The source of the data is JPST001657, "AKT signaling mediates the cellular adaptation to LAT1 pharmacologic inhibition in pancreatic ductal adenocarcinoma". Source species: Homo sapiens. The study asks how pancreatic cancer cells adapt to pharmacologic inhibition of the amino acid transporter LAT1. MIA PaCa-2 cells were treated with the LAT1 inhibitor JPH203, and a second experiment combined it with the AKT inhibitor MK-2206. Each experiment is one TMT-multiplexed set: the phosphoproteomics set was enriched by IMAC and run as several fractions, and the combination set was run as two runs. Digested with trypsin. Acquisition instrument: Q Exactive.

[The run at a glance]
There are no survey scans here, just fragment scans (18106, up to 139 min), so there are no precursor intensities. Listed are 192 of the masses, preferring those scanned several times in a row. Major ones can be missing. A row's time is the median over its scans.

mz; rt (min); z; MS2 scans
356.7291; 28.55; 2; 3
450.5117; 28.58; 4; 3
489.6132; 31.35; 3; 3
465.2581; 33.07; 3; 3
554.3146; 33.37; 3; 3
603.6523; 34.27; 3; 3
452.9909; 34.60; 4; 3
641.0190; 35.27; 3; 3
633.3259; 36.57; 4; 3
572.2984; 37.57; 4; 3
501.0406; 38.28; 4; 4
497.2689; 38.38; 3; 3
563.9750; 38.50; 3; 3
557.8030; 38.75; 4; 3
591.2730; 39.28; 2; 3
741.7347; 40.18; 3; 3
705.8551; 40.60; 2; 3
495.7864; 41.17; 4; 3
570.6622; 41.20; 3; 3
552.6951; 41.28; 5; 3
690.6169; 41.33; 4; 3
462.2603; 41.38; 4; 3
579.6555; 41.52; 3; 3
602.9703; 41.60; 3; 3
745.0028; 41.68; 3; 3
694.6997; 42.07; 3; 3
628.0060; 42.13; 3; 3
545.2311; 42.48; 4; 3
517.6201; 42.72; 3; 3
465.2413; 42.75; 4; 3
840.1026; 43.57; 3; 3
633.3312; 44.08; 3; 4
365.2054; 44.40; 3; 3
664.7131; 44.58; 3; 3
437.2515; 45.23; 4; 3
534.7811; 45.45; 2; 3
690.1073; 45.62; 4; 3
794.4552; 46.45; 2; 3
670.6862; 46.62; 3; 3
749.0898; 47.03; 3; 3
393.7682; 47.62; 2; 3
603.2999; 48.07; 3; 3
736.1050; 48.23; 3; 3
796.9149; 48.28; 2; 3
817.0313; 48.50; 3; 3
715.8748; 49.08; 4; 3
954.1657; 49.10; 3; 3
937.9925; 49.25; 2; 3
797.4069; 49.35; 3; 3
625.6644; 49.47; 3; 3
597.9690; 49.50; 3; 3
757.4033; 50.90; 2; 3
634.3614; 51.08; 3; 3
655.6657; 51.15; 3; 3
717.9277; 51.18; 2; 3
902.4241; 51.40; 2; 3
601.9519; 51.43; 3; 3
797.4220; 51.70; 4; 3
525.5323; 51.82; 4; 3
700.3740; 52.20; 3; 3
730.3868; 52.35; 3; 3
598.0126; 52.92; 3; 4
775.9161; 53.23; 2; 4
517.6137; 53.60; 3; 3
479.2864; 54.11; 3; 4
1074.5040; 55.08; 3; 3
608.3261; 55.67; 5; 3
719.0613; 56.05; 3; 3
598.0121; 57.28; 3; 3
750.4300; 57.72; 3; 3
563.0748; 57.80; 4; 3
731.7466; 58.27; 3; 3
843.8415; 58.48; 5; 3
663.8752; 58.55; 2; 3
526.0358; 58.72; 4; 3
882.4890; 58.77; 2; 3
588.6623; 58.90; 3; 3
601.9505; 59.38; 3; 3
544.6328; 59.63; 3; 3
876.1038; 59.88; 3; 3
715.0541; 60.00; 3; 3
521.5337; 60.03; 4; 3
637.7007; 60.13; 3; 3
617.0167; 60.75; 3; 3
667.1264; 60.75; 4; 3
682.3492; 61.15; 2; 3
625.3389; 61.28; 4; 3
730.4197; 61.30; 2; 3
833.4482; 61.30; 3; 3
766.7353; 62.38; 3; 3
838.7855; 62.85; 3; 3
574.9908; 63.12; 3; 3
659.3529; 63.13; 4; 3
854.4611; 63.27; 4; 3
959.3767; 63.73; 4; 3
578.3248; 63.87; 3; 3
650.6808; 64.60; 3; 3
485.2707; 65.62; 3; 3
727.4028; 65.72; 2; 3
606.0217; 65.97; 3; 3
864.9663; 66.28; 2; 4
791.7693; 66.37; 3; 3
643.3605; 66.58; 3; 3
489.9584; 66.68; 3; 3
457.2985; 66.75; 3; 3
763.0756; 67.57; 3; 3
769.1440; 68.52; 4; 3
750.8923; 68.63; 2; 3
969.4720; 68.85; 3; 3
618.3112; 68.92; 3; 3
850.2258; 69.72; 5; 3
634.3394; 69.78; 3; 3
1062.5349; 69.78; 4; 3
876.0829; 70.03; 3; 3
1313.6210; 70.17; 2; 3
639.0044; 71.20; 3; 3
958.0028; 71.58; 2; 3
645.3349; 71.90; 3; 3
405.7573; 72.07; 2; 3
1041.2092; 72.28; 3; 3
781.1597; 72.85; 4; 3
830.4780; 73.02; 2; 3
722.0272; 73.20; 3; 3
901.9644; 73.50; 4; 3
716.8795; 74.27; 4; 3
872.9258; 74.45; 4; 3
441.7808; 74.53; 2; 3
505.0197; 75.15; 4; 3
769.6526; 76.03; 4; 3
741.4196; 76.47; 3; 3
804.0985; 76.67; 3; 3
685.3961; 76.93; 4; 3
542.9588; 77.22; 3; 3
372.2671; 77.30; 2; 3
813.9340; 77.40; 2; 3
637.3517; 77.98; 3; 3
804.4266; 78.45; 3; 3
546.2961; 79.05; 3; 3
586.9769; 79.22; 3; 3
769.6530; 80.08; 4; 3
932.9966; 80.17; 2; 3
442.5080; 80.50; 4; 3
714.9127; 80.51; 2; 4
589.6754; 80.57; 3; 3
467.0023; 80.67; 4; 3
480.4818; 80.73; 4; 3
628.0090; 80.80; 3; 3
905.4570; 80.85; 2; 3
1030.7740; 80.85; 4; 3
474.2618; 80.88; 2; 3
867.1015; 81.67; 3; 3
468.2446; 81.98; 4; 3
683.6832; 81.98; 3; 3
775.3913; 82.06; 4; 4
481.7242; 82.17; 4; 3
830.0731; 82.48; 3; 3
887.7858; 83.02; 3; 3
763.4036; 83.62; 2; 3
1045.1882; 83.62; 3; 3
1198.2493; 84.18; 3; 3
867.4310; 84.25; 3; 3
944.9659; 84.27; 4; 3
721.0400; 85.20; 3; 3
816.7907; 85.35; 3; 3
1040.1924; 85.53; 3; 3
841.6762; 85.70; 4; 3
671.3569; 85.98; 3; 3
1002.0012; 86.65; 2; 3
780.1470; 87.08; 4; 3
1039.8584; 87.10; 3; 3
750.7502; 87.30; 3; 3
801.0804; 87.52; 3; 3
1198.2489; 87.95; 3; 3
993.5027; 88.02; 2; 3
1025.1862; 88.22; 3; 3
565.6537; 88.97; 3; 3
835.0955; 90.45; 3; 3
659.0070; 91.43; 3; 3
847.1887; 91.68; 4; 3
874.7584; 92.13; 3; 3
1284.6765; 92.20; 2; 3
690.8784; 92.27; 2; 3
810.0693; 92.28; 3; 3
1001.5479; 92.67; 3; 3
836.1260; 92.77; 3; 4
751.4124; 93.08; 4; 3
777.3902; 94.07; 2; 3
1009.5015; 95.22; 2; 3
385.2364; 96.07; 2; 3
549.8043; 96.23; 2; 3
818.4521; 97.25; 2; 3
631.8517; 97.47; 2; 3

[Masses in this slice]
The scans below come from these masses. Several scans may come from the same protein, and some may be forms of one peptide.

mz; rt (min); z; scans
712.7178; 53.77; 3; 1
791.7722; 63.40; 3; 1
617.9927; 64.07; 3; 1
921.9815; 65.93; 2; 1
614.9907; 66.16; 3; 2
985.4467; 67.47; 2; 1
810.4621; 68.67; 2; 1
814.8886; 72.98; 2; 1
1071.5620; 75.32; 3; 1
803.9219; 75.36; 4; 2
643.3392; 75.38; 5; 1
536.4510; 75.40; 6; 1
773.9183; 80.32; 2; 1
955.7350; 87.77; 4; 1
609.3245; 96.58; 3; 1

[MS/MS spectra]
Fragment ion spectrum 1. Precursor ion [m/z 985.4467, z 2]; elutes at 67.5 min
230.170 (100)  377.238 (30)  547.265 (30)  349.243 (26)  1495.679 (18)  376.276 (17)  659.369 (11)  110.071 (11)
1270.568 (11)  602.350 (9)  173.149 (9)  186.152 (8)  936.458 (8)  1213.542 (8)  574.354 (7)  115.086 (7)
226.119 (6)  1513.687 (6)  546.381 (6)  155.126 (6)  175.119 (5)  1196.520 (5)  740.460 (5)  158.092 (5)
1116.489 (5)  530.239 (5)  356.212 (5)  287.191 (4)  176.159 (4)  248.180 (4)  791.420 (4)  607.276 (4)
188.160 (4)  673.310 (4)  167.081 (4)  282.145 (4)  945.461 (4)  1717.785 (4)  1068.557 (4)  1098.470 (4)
Call: [TMT6plex]-FPQGPPSQMGS[Phospho]PMGSR
Est. probability: 98%
Other possibilities: none in contention
Fragment matches: 175.12 [y1], 547.27 [y5], 377.24 [b1], 602.35 [b3], 659.37 [b4], 1068.56 [b8], 158.09 [y1-NH3], 530.24 [y5-NH3], 673.31 [y7-H3PO4], 1116.49 [y11-H3PO4], 1213.54 [y12-H3PO4], 607.28 [y12-H3PO4^2], 1270.57 [y13-H3PO4], 1495.68 [y15-H3PO4], 349.24 [a1], 574.35 [a3], 936.46 [prec-H3PO4^2], 226.12 [PQ internal], 282.15 [PPS internal], 230.17 [whole tag]

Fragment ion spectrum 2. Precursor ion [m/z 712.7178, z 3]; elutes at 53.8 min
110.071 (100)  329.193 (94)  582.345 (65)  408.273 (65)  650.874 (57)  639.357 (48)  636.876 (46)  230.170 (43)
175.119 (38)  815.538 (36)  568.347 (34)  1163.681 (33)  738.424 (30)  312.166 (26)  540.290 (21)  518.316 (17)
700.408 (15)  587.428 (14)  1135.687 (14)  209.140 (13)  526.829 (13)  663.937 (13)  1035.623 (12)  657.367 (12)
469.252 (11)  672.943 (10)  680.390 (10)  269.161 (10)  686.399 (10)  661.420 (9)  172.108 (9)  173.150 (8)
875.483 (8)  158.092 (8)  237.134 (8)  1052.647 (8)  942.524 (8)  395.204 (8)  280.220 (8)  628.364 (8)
Call: [TMT6plex]-K[TMT6plex]LDYGQHVVAGT[Phospho]PGR
Est. probability: 99%
Other possibilities: none in contention
Fragment matches: 175.12 [y1], 329.19 [y3], 587.43 [b1], 815.54 [b3], 408.27 [b3^2], 1035.62 [b5], 518.32 [b5^2], 1163.68 [b6], 582.35 [b6^2], 650.87 [b7^2], 700.41 [b8^2], 158.09 [y1-NH3], 312.17 [y3-NH3], 469.25 [y5-H3PO4], 540.29 [y6-H3PO4], 639.36 [y7-H3PO4], 738.42 [y8-H3PO4], 875.48 [y9-H3PO4], 1135.69 [a6], 209.14 [HV-CO internal], 237.13 [HV internal], 110.07 [immonium H], 230.17 [whole tag]

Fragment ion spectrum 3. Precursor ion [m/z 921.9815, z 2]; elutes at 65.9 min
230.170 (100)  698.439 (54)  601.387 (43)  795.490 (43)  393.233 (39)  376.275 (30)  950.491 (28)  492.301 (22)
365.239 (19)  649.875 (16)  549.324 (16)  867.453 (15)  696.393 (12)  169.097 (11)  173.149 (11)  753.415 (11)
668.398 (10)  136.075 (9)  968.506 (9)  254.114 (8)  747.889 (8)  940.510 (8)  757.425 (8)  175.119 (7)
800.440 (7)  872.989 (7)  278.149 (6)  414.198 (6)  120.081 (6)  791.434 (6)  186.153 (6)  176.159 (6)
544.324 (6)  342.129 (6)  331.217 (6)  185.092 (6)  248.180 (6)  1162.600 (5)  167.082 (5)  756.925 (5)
Call: [TMT6plex]-YVGFGNT[Phospho]PPPQK[TMT6plex]
Est. probability: 99%
Other possibilities: none in contention
Fragment matches: 376.28 [y1], 601.39 [y3], 698.44 [y4], 795.49 [y5], 393.23 [b1], 492.30 [b2], 549.32 [b3], 696.39 [b4], 753.42 [b5], 867.45 [b6], 950.49 [b7-H3PO4], 365.24 [a1], 668.40 [a4], 872.99 [prec-H3PO4^2], 120.08 [immonium F], 136.08 [immonium Y], 230.17 [whole tag]

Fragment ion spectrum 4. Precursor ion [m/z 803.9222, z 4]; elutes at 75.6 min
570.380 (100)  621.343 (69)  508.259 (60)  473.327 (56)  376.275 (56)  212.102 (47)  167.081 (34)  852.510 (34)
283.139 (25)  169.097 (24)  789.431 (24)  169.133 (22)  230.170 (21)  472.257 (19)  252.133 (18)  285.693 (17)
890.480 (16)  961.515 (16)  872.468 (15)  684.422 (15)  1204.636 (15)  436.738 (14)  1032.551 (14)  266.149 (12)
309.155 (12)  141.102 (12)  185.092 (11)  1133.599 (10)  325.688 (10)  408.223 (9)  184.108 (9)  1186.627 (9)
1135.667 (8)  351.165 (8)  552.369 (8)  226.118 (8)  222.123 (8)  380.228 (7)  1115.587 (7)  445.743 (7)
Call: [TMT6plex]-YDIPATAATATS[Phospho]PTPNPVPSVPANPPK[TMT6plex]
Est. probability: 60%
Other possibilities: [TMT6plex]-YDIPATAATATSPT[Phospho]PNPVPSVPANPPK[TMT6plex], probability 35%
The site of the modification is ambiguous.
Fragment matches (top candidate): 376.28 [y1], 473.33 [y2], 570.38 [y3], 285.69 [y3^2], 684.42 [y4], 852.51 [y6], 1135.67 [y9], 508.26 [b2], 621.34 [b3], 789.43 [b5], 890.48 [b6], 961.52 [b7], 1032.55 [b8], 1133.60 [b9], 1204.64 [b10], 552.37 [y3-H2O], 872.47 [b6-H2O], 1115.59 [b9-H2O], 1186.63 [b10-H2O], 141.10 [PA-CO internal], 167.08 [PS-H2O internal], 169.10 [PA internal], 184.11 [PN-CO internal], 185.09 [PS internal], 212.10 [PN internal], 283.14 [PAN internal], 309.16 [PNP internal], 408.22 [PNPV internal], 230.17 [whole tag]

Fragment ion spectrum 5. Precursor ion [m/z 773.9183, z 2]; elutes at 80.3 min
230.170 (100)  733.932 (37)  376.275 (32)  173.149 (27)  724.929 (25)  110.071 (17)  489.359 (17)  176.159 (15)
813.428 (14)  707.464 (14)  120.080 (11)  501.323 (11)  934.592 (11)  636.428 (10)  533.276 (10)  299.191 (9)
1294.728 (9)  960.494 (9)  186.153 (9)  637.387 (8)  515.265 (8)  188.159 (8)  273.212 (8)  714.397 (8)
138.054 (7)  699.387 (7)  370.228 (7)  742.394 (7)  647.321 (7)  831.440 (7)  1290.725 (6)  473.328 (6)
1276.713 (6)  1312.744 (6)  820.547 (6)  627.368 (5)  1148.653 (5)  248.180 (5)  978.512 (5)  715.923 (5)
Call: [TMT6plex]-S[Phospho]TDNLAFLK[TMT6plex]
Est. probability: 90%
Other possibilities: [TMT6plex]-ST[Phospho]DNLAFLK[TMT6plex], probability 5%
The site of the modification is ambiguous.
Fragment matches (top candidate): 376.28 [y1], 489.36 [y2], 636.43 [y3], 707.46 [y4], 820.55 [y5], 934.59 [y6], 515.27 [b3-H3PO4], 742.39 [b5-H3PO4], 813.43 [b6-H3PO4], 960.49 [b7-H3PO4], 724.93 [prec-H3PO4^2], 120.08 [immonium F], 230.17 [whole tag]

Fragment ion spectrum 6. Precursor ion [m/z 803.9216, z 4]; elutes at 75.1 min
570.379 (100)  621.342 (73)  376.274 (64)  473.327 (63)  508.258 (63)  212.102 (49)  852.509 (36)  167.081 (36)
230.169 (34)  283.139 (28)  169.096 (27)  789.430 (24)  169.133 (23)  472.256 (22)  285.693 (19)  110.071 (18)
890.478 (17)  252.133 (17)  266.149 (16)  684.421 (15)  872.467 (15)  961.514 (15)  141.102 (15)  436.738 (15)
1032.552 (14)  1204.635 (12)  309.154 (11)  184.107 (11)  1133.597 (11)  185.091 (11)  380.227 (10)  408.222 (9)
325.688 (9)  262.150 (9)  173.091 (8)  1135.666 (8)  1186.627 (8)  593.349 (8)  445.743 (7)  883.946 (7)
Call: [TMT6plex]-YDIPATAATATS[Phospho]PTPNPVPSVPANPPK[TMT6plex]
Est. probability: 60%
Other possibilities: [TMT6plex]-YDIPATAATATSPT[Phospho]PNPVPSVPANPPK[TMT6plex], probability 35%
The site of the modification is ambiguous.
Fragment matches (top candidate): 376.27 [y1], 473.33 [y2], 570.38 [y3], 285.69 [y3^2], 684.42 [y4], 852.51 [y6], 1135.67 [y9], 508.26 [b2], 621.34 [b3], 789.43 [b5], 890.48 [b6], 961.51 [b7], 1032.55 [b8], 1133.60 [b9], 1204.64 [b10], 872.47 [b6-H2O], 1186.63 [b10-H2O], 593.35 [a3], 141.10 [PA-CO internal], 167.08 [PS-H2O internal], 169.10 [PA internal], 173.09 [AT internal], 184.11 [PN-CO internal], 185.09 [PS internal], 212.10 [PN internal], 283.14 [PAN internal], 309.15 [PNP internal], 408.22 [PNPV internal], 230.17 [whole tag]

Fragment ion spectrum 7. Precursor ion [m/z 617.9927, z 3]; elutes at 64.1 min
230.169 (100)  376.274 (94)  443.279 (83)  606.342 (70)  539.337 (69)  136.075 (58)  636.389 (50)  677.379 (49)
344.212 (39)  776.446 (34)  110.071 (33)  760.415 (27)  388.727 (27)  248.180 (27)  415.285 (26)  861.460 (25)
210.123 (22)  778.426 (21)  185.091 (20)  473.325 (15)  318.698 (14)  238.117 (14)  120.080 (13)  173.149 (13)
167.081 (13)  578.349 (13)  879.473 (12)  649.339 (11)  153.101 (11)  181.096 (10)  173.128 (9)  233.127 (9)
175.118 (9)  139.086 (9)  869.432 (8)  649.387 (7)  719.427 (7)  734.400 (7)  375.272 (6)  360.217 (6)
Call: [TMT6plex]-NVYATTVGT[Phospho]PYK[TMT6plex]
Est. probability: 99%
Other possibilities: none in contention
Fragment matches: 376.27 [y1], 539.34 [y2], 636.39 [y3], 318.70 [y3^2], 344.21 [b1], 443.28 [b2], 606.34 [b3], 677.38 [b4], 778.43 [b5], 879.47 [b6], 719.43 [y4-H3PO4], 360.22 [y4-H3PO4^2], 776.45 [y5-H3PO4], 388.73 [y5-H3PO4^2], 760.42 [b5-H2O], 861.46 [b6-H2O], 415.29 [a2], 578.35 [a3], 649.39 [a4], 136.08 [immonium Y], 230.17 [whole tag]

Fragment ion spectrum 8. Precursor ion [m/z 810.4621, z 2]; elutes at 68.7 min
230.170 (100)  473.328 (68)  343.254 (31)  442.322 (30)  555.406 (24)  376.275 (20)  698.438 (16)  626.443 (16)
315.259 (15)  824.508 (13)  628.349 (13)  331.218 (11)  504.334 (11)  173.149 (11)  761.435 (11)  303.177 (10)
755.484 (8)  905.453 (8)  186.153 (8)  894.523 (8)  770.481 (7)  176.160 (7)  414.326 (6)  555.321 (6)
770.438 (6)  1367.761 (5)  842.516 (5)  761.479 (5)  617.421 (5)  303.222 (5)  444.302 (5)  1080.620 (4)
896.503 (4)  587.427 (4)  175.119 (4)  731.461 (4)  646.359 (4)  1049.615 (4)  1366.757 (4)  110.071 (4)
Call: [TMT6plex]-LVLAES[Phospho]PQPK[TMT6plex]
Est. probability: 99%
Other possibilities: none in contention
Fragment matches: 376.28 [y1], 473.33 [y2], 698.44 [y4], 343.25 [b1], 442.32 [b2], 555.41 [b3], 626.44 [b4], 755.48 [b5], 896.50 [y6-H3PO4], 1080.62 [y8-H3PO4], 824.51 [b6-H3PO4], 1049.62 [b8-H3PO4], 315.26 [a1], 414.33 [a2], 761.48 [prec-H3PO4^2], 230.17 [whole tag]

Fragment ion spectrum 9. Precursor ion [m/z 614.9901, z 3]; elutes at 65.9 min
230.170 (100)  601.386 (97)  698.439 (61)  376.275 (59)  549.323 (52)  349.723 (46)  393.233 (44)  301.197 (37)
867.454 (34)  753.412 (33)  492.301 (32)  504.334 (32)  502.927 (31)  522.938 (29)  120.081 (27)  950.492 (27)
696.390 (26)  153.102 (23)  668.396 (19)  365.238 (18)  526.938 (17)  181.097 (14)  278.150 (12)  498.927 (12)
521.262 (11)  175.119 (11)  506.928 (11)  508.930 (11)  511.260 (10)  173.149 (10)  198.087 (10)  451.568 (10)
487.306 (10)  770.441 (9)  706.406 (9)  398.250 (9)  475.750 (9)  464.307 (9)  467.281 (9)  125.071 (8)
The same neutral mass as scan 3, at another charge and at about the same time. Shared peaks include that scan's b2, b3, b4, b5, b6, y1, y3 and y4.
Call: [TMT6plex]-YVGFGNT[Phospho]PPPQK[TMT6plex]
Est. probability: 99%
Other possibilities: none in contention
Fragment matches: 376.28 [y1], 504.33 [y2], 601.39 [y3], 301.20 [y3^2], 698.44 [y4], 349.72 [y4^2], 398.25 [y5^2], 393.23 [b1], 492.30 [b2], 549.32 [b3], 696.39 [b4], 753.41 [b5], 867.45 [b6], 487.31 [y2-NH3], 950.49 [b7-H3PO4], 365.24 [a1], 464.31 [a2], 668.40 [a4], 120.08 [immonium F], 230.17 [whole tag]

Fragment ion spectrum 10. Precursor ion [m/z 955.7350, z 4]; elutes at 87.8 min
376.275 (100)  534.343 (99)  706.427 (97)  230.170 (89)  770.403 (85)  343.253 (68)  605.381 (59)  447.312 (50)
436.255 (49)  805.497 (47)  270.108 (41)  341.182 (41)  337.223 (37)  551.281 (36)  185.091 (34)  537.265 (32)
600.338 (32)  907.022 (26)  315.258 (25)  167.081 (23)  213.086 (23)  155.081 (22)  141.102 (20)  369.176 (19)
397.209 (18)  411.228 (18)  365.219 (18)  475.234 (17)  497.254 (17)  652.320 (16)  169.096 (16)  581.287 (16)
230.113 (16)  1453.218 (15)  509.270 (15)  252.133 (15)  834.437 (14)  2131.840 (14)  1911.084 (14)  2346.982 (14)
Call: [TMT6plex]-LPC[Carbamidomethyl]TS[Phospho]PSGSTTTQPAPDGVPGPLADTSLVTASAK[TMT6plex]
Est. probability: 60%
Other possibilities: [TMT6plex]-LPC[Carbamidomethyl]T[Phospho]SPSGSTTTQPAPDGVPGPLADTSLVTASAK[TMT6plex], probability 20%; other, probability 20%
The site of the modification is ambiguous.
Fragment matches (top candidate): 376.28 [y1], 447.31 [y2], 534.34 [y3], 605.38 [y4], 706.43 [y5], 805.50 [y6], 907.02 [y17^2], 343.25 [b1], 600.34 [b3], 770.40 [b5-H3PO4], 315.26 [a1], 141.10 [PA-CO internal], 155.08 [PG internal], 167.08 [PS-H2O internal], 169.10 [PA internal], 185.09 [PS internal], 213.09 [PD internal], 230.11 [TQ internal], 252.13 [PGP internal], 270.11 [PDG internal], 365.22 [PGPL internal], 369.18 [PDGV internal], 397.21 [PLAD internal], 436.26 [PGPLA internal], 537.27 [PAPDGV internal], 551.28 [PGPLAD internal], 230.17 [whole tag]

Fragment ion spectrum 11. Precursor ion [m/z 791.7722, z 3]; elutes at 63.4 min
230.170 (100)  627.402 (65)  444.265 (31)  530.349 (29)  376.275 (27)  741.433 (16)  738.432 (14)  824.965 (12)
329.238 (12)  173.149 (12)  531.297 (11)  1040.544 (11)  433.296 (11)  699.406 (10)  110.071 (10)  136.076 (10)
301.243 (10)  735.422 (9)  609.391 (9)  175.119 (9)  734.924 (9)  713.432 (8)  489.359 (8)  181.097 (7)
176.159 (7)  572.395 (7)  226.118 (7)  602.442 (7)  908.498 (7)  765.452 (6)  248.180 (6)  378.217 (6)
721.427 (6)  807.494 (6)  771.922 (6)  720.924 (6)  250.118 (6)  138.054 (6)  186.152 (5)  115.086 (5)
Call: [TMT6plex]-VDSPLPSDK[TMT6plex]APT[Phospho]PPGK[TMT6plex]
Est. probability: 99%
Other possibilities: none in contention
Fragment matches: 376.28 [y1], 433.30 [y2], 530.35 [y3], 627.40 [y4], 329.24 [b1], 444.27 [b2], 531.30 [b3], 741.43 [b5], 1040.54 [b8], 699.41 [b9^2], 734.92 [b10^2], 609.39 [y4-H2O], 807.49 [y6-H3PO4], 824.97 [b12-H3PO4^2], 301.24 [a1], 230.17 [whole tag], 735.42 [b10^2+i]

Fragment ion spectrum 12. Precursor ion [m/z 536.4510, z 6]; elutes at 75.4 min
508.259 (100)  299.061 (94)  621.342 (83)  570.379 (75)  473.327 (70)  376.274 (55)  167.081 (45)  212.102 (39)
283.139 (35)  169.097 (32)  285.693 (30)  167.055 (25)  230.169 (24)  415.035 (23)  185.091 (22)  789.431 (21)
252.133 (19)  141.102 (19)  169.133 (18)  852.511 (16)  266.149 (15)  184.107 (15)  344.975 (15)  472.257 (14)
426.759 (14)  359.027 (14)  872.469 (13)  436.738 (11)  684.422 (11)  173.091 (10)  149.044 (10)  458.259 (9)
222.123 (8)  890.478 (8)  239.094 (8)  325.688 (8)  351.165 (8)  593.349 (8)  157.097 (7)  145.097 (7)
Call: [TMT6plex]-YDIPAT[Phospho]AATATSPTPNPVPSVPANPPK[TMT6plex] isolated at M+1
Est. probability: 40%
Other possibilities: [TMT6plex]-YDIPATAATATS[Phospho]PTPNPVPSVPANPPK[TMT6plex] isolated at M+1, probability 20%; [TMT6plex]-YDIPATAATATSPT[Phospho]PNPVPSVPANPPK[TMT6plex] isolated at M+1, probability 10%; [TMT6plex]-YDIPATAAT[Phospho]ATSPTPNPVPSVPANPPK[TMT6plex] isolated at M+1, probability 10%; other, probability 20%
The site of the modification is ambiguous.
Fragment matches (top candidate): 376.27 [y1], 473.33 [y2], 570.38 [y3], 285.69 [y3^2], 684.42 [y4], 852.51 [y6], 426.76 [y6^2], 508.26 [b2], 621.34 [b3], 789.43 [b5], 872.47 [b6-H3PO4], 593.35 [a3], 141.10 [PA-CO internal], 145.10 [AT-CO internal], 157.10 [SP-CO internal], 167.08 [SP-H2O internal], 169.10 [PA internal], 173.09 [AT internal], 184.11 [PN-CO internal], 185.09 [SP internal], 212.10 [PN internal], 283.14 [PAN internal], 230.17 [whole tag]

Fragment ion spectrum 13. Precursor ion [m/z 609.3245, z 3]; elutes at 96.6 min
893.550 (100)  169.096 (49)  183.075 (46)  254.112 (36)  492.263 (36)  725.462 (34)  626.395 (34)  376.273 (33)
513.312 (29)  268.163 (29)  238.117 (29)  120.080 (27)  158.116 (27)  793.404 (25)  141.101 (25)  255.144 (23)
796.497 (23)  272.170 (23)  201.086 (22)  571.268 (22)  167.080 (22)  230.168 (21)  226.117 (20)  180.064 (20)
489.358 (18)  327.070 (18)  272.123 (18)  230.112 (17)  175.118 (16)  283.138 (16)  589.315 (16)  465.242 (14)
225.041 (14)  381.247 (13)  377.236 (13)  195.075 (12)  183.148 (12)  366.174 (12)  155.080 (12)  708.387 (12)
Call: [Acetyl]-ASAVS[Phospho]PANLPAVLLQPR
Est. probability: 98%
Other possibilities: none in contention
Fragment matches: 175.12 [y1], 272.17 [y2], 513.31 [y4], 626.40 [y5], 725.46 [y6], 796.50 [y7], 893.55 [y8], 201.09 [b2], 272.12 [b3], 255.14 [y2-NH3], 183.08 [b2-H2O], 254.11 [b3-H2O], 141.10 [PA-CO internal], 169.10 [PA internal], 226.12 [QP internal], 268.16 [PAV internal], 283.14 [PAN internal], 381.25 [LPAV internal]

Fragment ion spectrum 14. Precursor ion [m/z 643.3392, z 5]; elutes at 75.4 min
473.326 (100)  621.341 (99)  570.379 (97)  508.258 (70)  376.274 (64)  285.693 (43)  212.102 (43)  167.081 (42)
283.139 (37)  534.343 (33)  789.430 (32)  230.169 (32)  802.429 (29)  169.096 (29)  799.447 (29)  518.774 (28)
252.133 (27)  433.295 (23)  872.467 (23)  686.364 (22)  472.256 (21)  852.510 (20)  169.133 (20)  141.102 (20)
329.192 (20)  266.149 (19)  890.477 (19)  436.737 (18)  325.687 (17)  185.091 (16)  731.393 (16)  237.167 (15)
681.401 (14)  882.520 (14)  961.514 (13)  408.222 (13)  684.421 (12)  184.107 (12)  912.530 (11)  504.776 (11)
Call: [TMT6plex]-YDIPATAATATS[Phospho]PTPNPVPSVPANPPK[TMT6plex]
Est. probability: 35%
Other possibilities: [TMT6plex]-YDIPATAATATSPT[Phospho]PNPVPSVPANPPK[TMT6plex], probability 20%; [TMT6plex]-YDIPATAAT[Phospho]ATSPTPNPVPSVPANPPK[TMT6plex], probability 20%; [TMT6plex]-YDIPATAATAT[Phospho]SPTPNPVPSVPANPPK[TMT6plex], probability 5%; other, probability 20%
The site of the modification is ambiguous.
Fragment matches (top candidate): 376.27 [y1], 473.33 [y2], 237.17 [y2^2], 570.38 [y3], 285.69 [y3^2], 684.42 [y4], 852.51 [y6], 508.26 [b2], 621.34 [b3], 789.43 [b5], 890.48 [b6], 961.51 [b7], 872.47 [b6-H2O], 141.10 [PA-CO internal], 167.08 [PS-H2O internal], 169.10 [PA internal], 184.11 [PN-CO internal], 185.09 [PS internal], 212.10 [PN internal], 283.14 [PAN internal], 408.22 [PNPV internal], 230.17 [whole tag]

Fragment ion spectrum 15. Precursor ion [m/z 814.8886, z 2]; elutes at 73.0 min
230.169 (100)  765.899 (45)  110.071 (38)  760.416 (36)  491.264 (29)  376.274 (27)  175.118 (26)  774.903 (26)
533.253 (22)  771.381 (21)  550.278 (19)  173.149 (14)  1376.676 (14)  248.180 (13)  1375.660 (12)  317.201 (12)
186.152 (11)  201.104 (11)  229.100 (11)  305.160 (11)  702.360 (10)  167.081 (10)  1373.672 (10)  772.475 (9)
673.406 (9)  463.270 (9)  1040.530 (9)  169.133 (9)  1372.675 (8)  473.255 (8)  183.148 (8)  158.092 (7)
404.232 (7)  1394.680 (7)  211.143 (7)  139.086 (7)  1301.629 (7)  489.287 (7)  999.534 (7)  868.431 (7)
Call: [TMT6plex]-SSSPNS[Phospho]PLPMFR
Est. probability: 99%
Other possibilities: none in contention
Fragment matches: 175.12 [y1], 550.28 [y4], 760.42 [y6], 317.20 [b1], 404.23 [b2], 491.26 [b3], 702.36 [b5], 158.09 [y1-NH3], 305.16 [y2-NH3], 533.25 [y4-NH3], 1040.53 [y9-H3PO4], 473.26 [b3-H2O], 771.38 [b6-H3PO4], 868.43 [b7-H3PO4], 463.27 [a3], 765.90 [prec-H3PO4^2], 183.15 [PL-CO internal], 201.10 [PM-CO internal], 211.14 [PL internal], 229.10 [PM internal], 230.17 [whole tag]

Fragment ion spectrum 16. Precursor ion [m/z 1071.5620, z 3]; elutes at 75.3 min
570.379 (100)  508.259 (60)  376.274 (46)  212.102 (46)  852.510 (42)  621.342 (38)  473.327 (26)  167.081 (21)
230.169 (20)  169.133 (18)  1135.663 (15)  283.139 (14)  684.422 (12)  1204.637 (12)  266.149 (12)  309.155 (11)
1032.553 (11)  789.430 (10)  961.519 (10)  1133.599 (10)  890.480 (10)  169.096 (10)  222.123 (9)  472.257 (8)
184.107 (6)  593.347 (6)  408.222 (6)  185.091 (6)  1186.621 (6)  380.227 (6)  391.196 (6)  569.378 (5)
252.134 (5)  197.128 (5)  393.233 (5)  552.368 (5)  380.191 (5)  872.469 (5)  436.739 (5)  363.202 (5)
Call: [TMT6plex]-YDIPATAATATS[Phospho]PTPNPVPSVPANPPK[TMT6plex]
Est. probability: 65%
Other possibilities: [TMT6plex]-YDIPATAATATSPT[Phospho]PNPVPSVPANPPK[TMT6plex], probability 30%; [TMT6plex]-YDIPATAATAT[Phospho]SPTPNPVPSVPANPPK[TMT6plex], probability 5%
The site of the modification is ambiguous.
Fragment matches (top candidate): 376.27 [y1], 473.33 [y2], 570.38 [y3], 684.42 [y4], 852.51 [y6], 1135.66 [y9], 393.23 [b1], 508.26 [b2], 621.34 [b3], 789.43 [b5], 890.48 [b6], 961.52 [b7], 1032.55 [b8], 1133.60 [b9], 1204.64 [b10], 552.37 [y3-H2O], 872.47 [b6-H2O], 1186.62 [b10-H2O], 593.35 [a3], 167.08 [PS-H2O internal], 169.10 [PA internal], 169.13 [PV-CO internal], 184.11 [PN-CO internal], 185.09 [PS internal], 197.13 [PV internal], 212.10 [PN internal], 283.14 [PAN internal], 309.16 [PNP internal], 380.19 [PANP internal], 408.22 [PNPV internal], 230.17 [whole tag]

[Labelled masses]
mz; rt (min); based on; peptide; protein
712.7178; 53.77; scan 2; [TMT6plex]-K[TMT6plex]LDYGQHVVAGT[Phospho]PGR; EIF4A3
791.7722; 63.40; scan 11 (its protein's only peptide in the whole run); [TMT6plex]-VDSPLPSDK[TMT6plex]APT[Phospho]PPGK[TMT6plex]; TMEM115 (rests on one peptide)
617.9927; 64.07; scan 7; [TMT6plex]-NVYATTVGT[Phospho]PYK[TMT6plex]; GOLGA4
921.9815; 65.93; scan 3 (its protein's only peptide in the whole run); [TMT6plex]-YVGFGNT[Phospho]PPPQK[TMT6plex]; ARFGAP1 (rests on one peptide)
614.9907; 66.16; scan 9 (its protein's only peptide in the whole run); [TMT6plex]-YVGFGNT[Phospho]PPPQK[TMT6plex]; ARFGAP1 (rests on one peptide)
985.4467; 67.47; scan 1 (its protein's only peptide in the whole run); [TMT6plex]-FPQGPPSQMGS[Phospho]PMGSR; PSPC1 (rests on one peptide)
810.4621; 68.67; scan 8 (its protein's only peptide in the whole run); [TMT6plex]-LVLAES[Phospho]PQPK[TMT6plex]; FAM193A (rests on one peptide)
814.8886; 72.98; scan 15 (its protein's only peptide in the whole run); [TMT6plex]-SSSPNS[Phospho]PLPMFR; DENND4A (rests on one peptide)
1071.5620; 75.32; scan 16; [TMT6plex]-YDIPATAATATS[Phospho]PTPNPVPSVPANPPK[TMT6plex] (site uncertain); HCFC1
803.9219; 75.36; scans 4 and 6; [TMT6plex]-YDIPATAATATS[Phospho]PTPNPVPSVPANPPK[TMT6plex] (site uncertain); HCFC1
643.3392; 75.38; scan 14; [TMT6plex]-YDIPATAATATS[Phospho]PTPNPVPSVPANPPK[TMT6plex] (only a guess); HCFC1, if the peptide is right
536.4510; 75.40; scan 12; [TMT6plex]-YDIPAT[Phospho]AATATSPTPNPVPSVPANPPK[TMT6plex] isolated at M+1 (only a guess); HCFC1, if the peptide is right
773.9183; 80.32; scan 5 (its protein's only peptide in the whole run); [TMT6plex]-S[Phospho]TDNLAFLK[TMT6plex] (site uncertain); SPATA13 (rests on one peptide)
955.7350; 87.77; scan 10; [TMT6plex]-LPC[Carbamidomethyl]TS[Phospho]PSGSTTTQPAPDGVPGPLADTSLVTASAK[TMT6plex] (uncertain); BCORL1, if the peptide is right
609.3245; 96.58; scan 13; [Acetyl]-ASAVS[Phospho]PANLPAVLLQPR; HCFC1

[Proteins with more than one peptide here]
- Scans 4, 6, 13 and 16: 2 peptides of Host cell factor 1 (HCFC1, P51610). These scans cover residues 2-18 and 400-426 of its 2035 residues. Scans 12 and 14 may belong here too.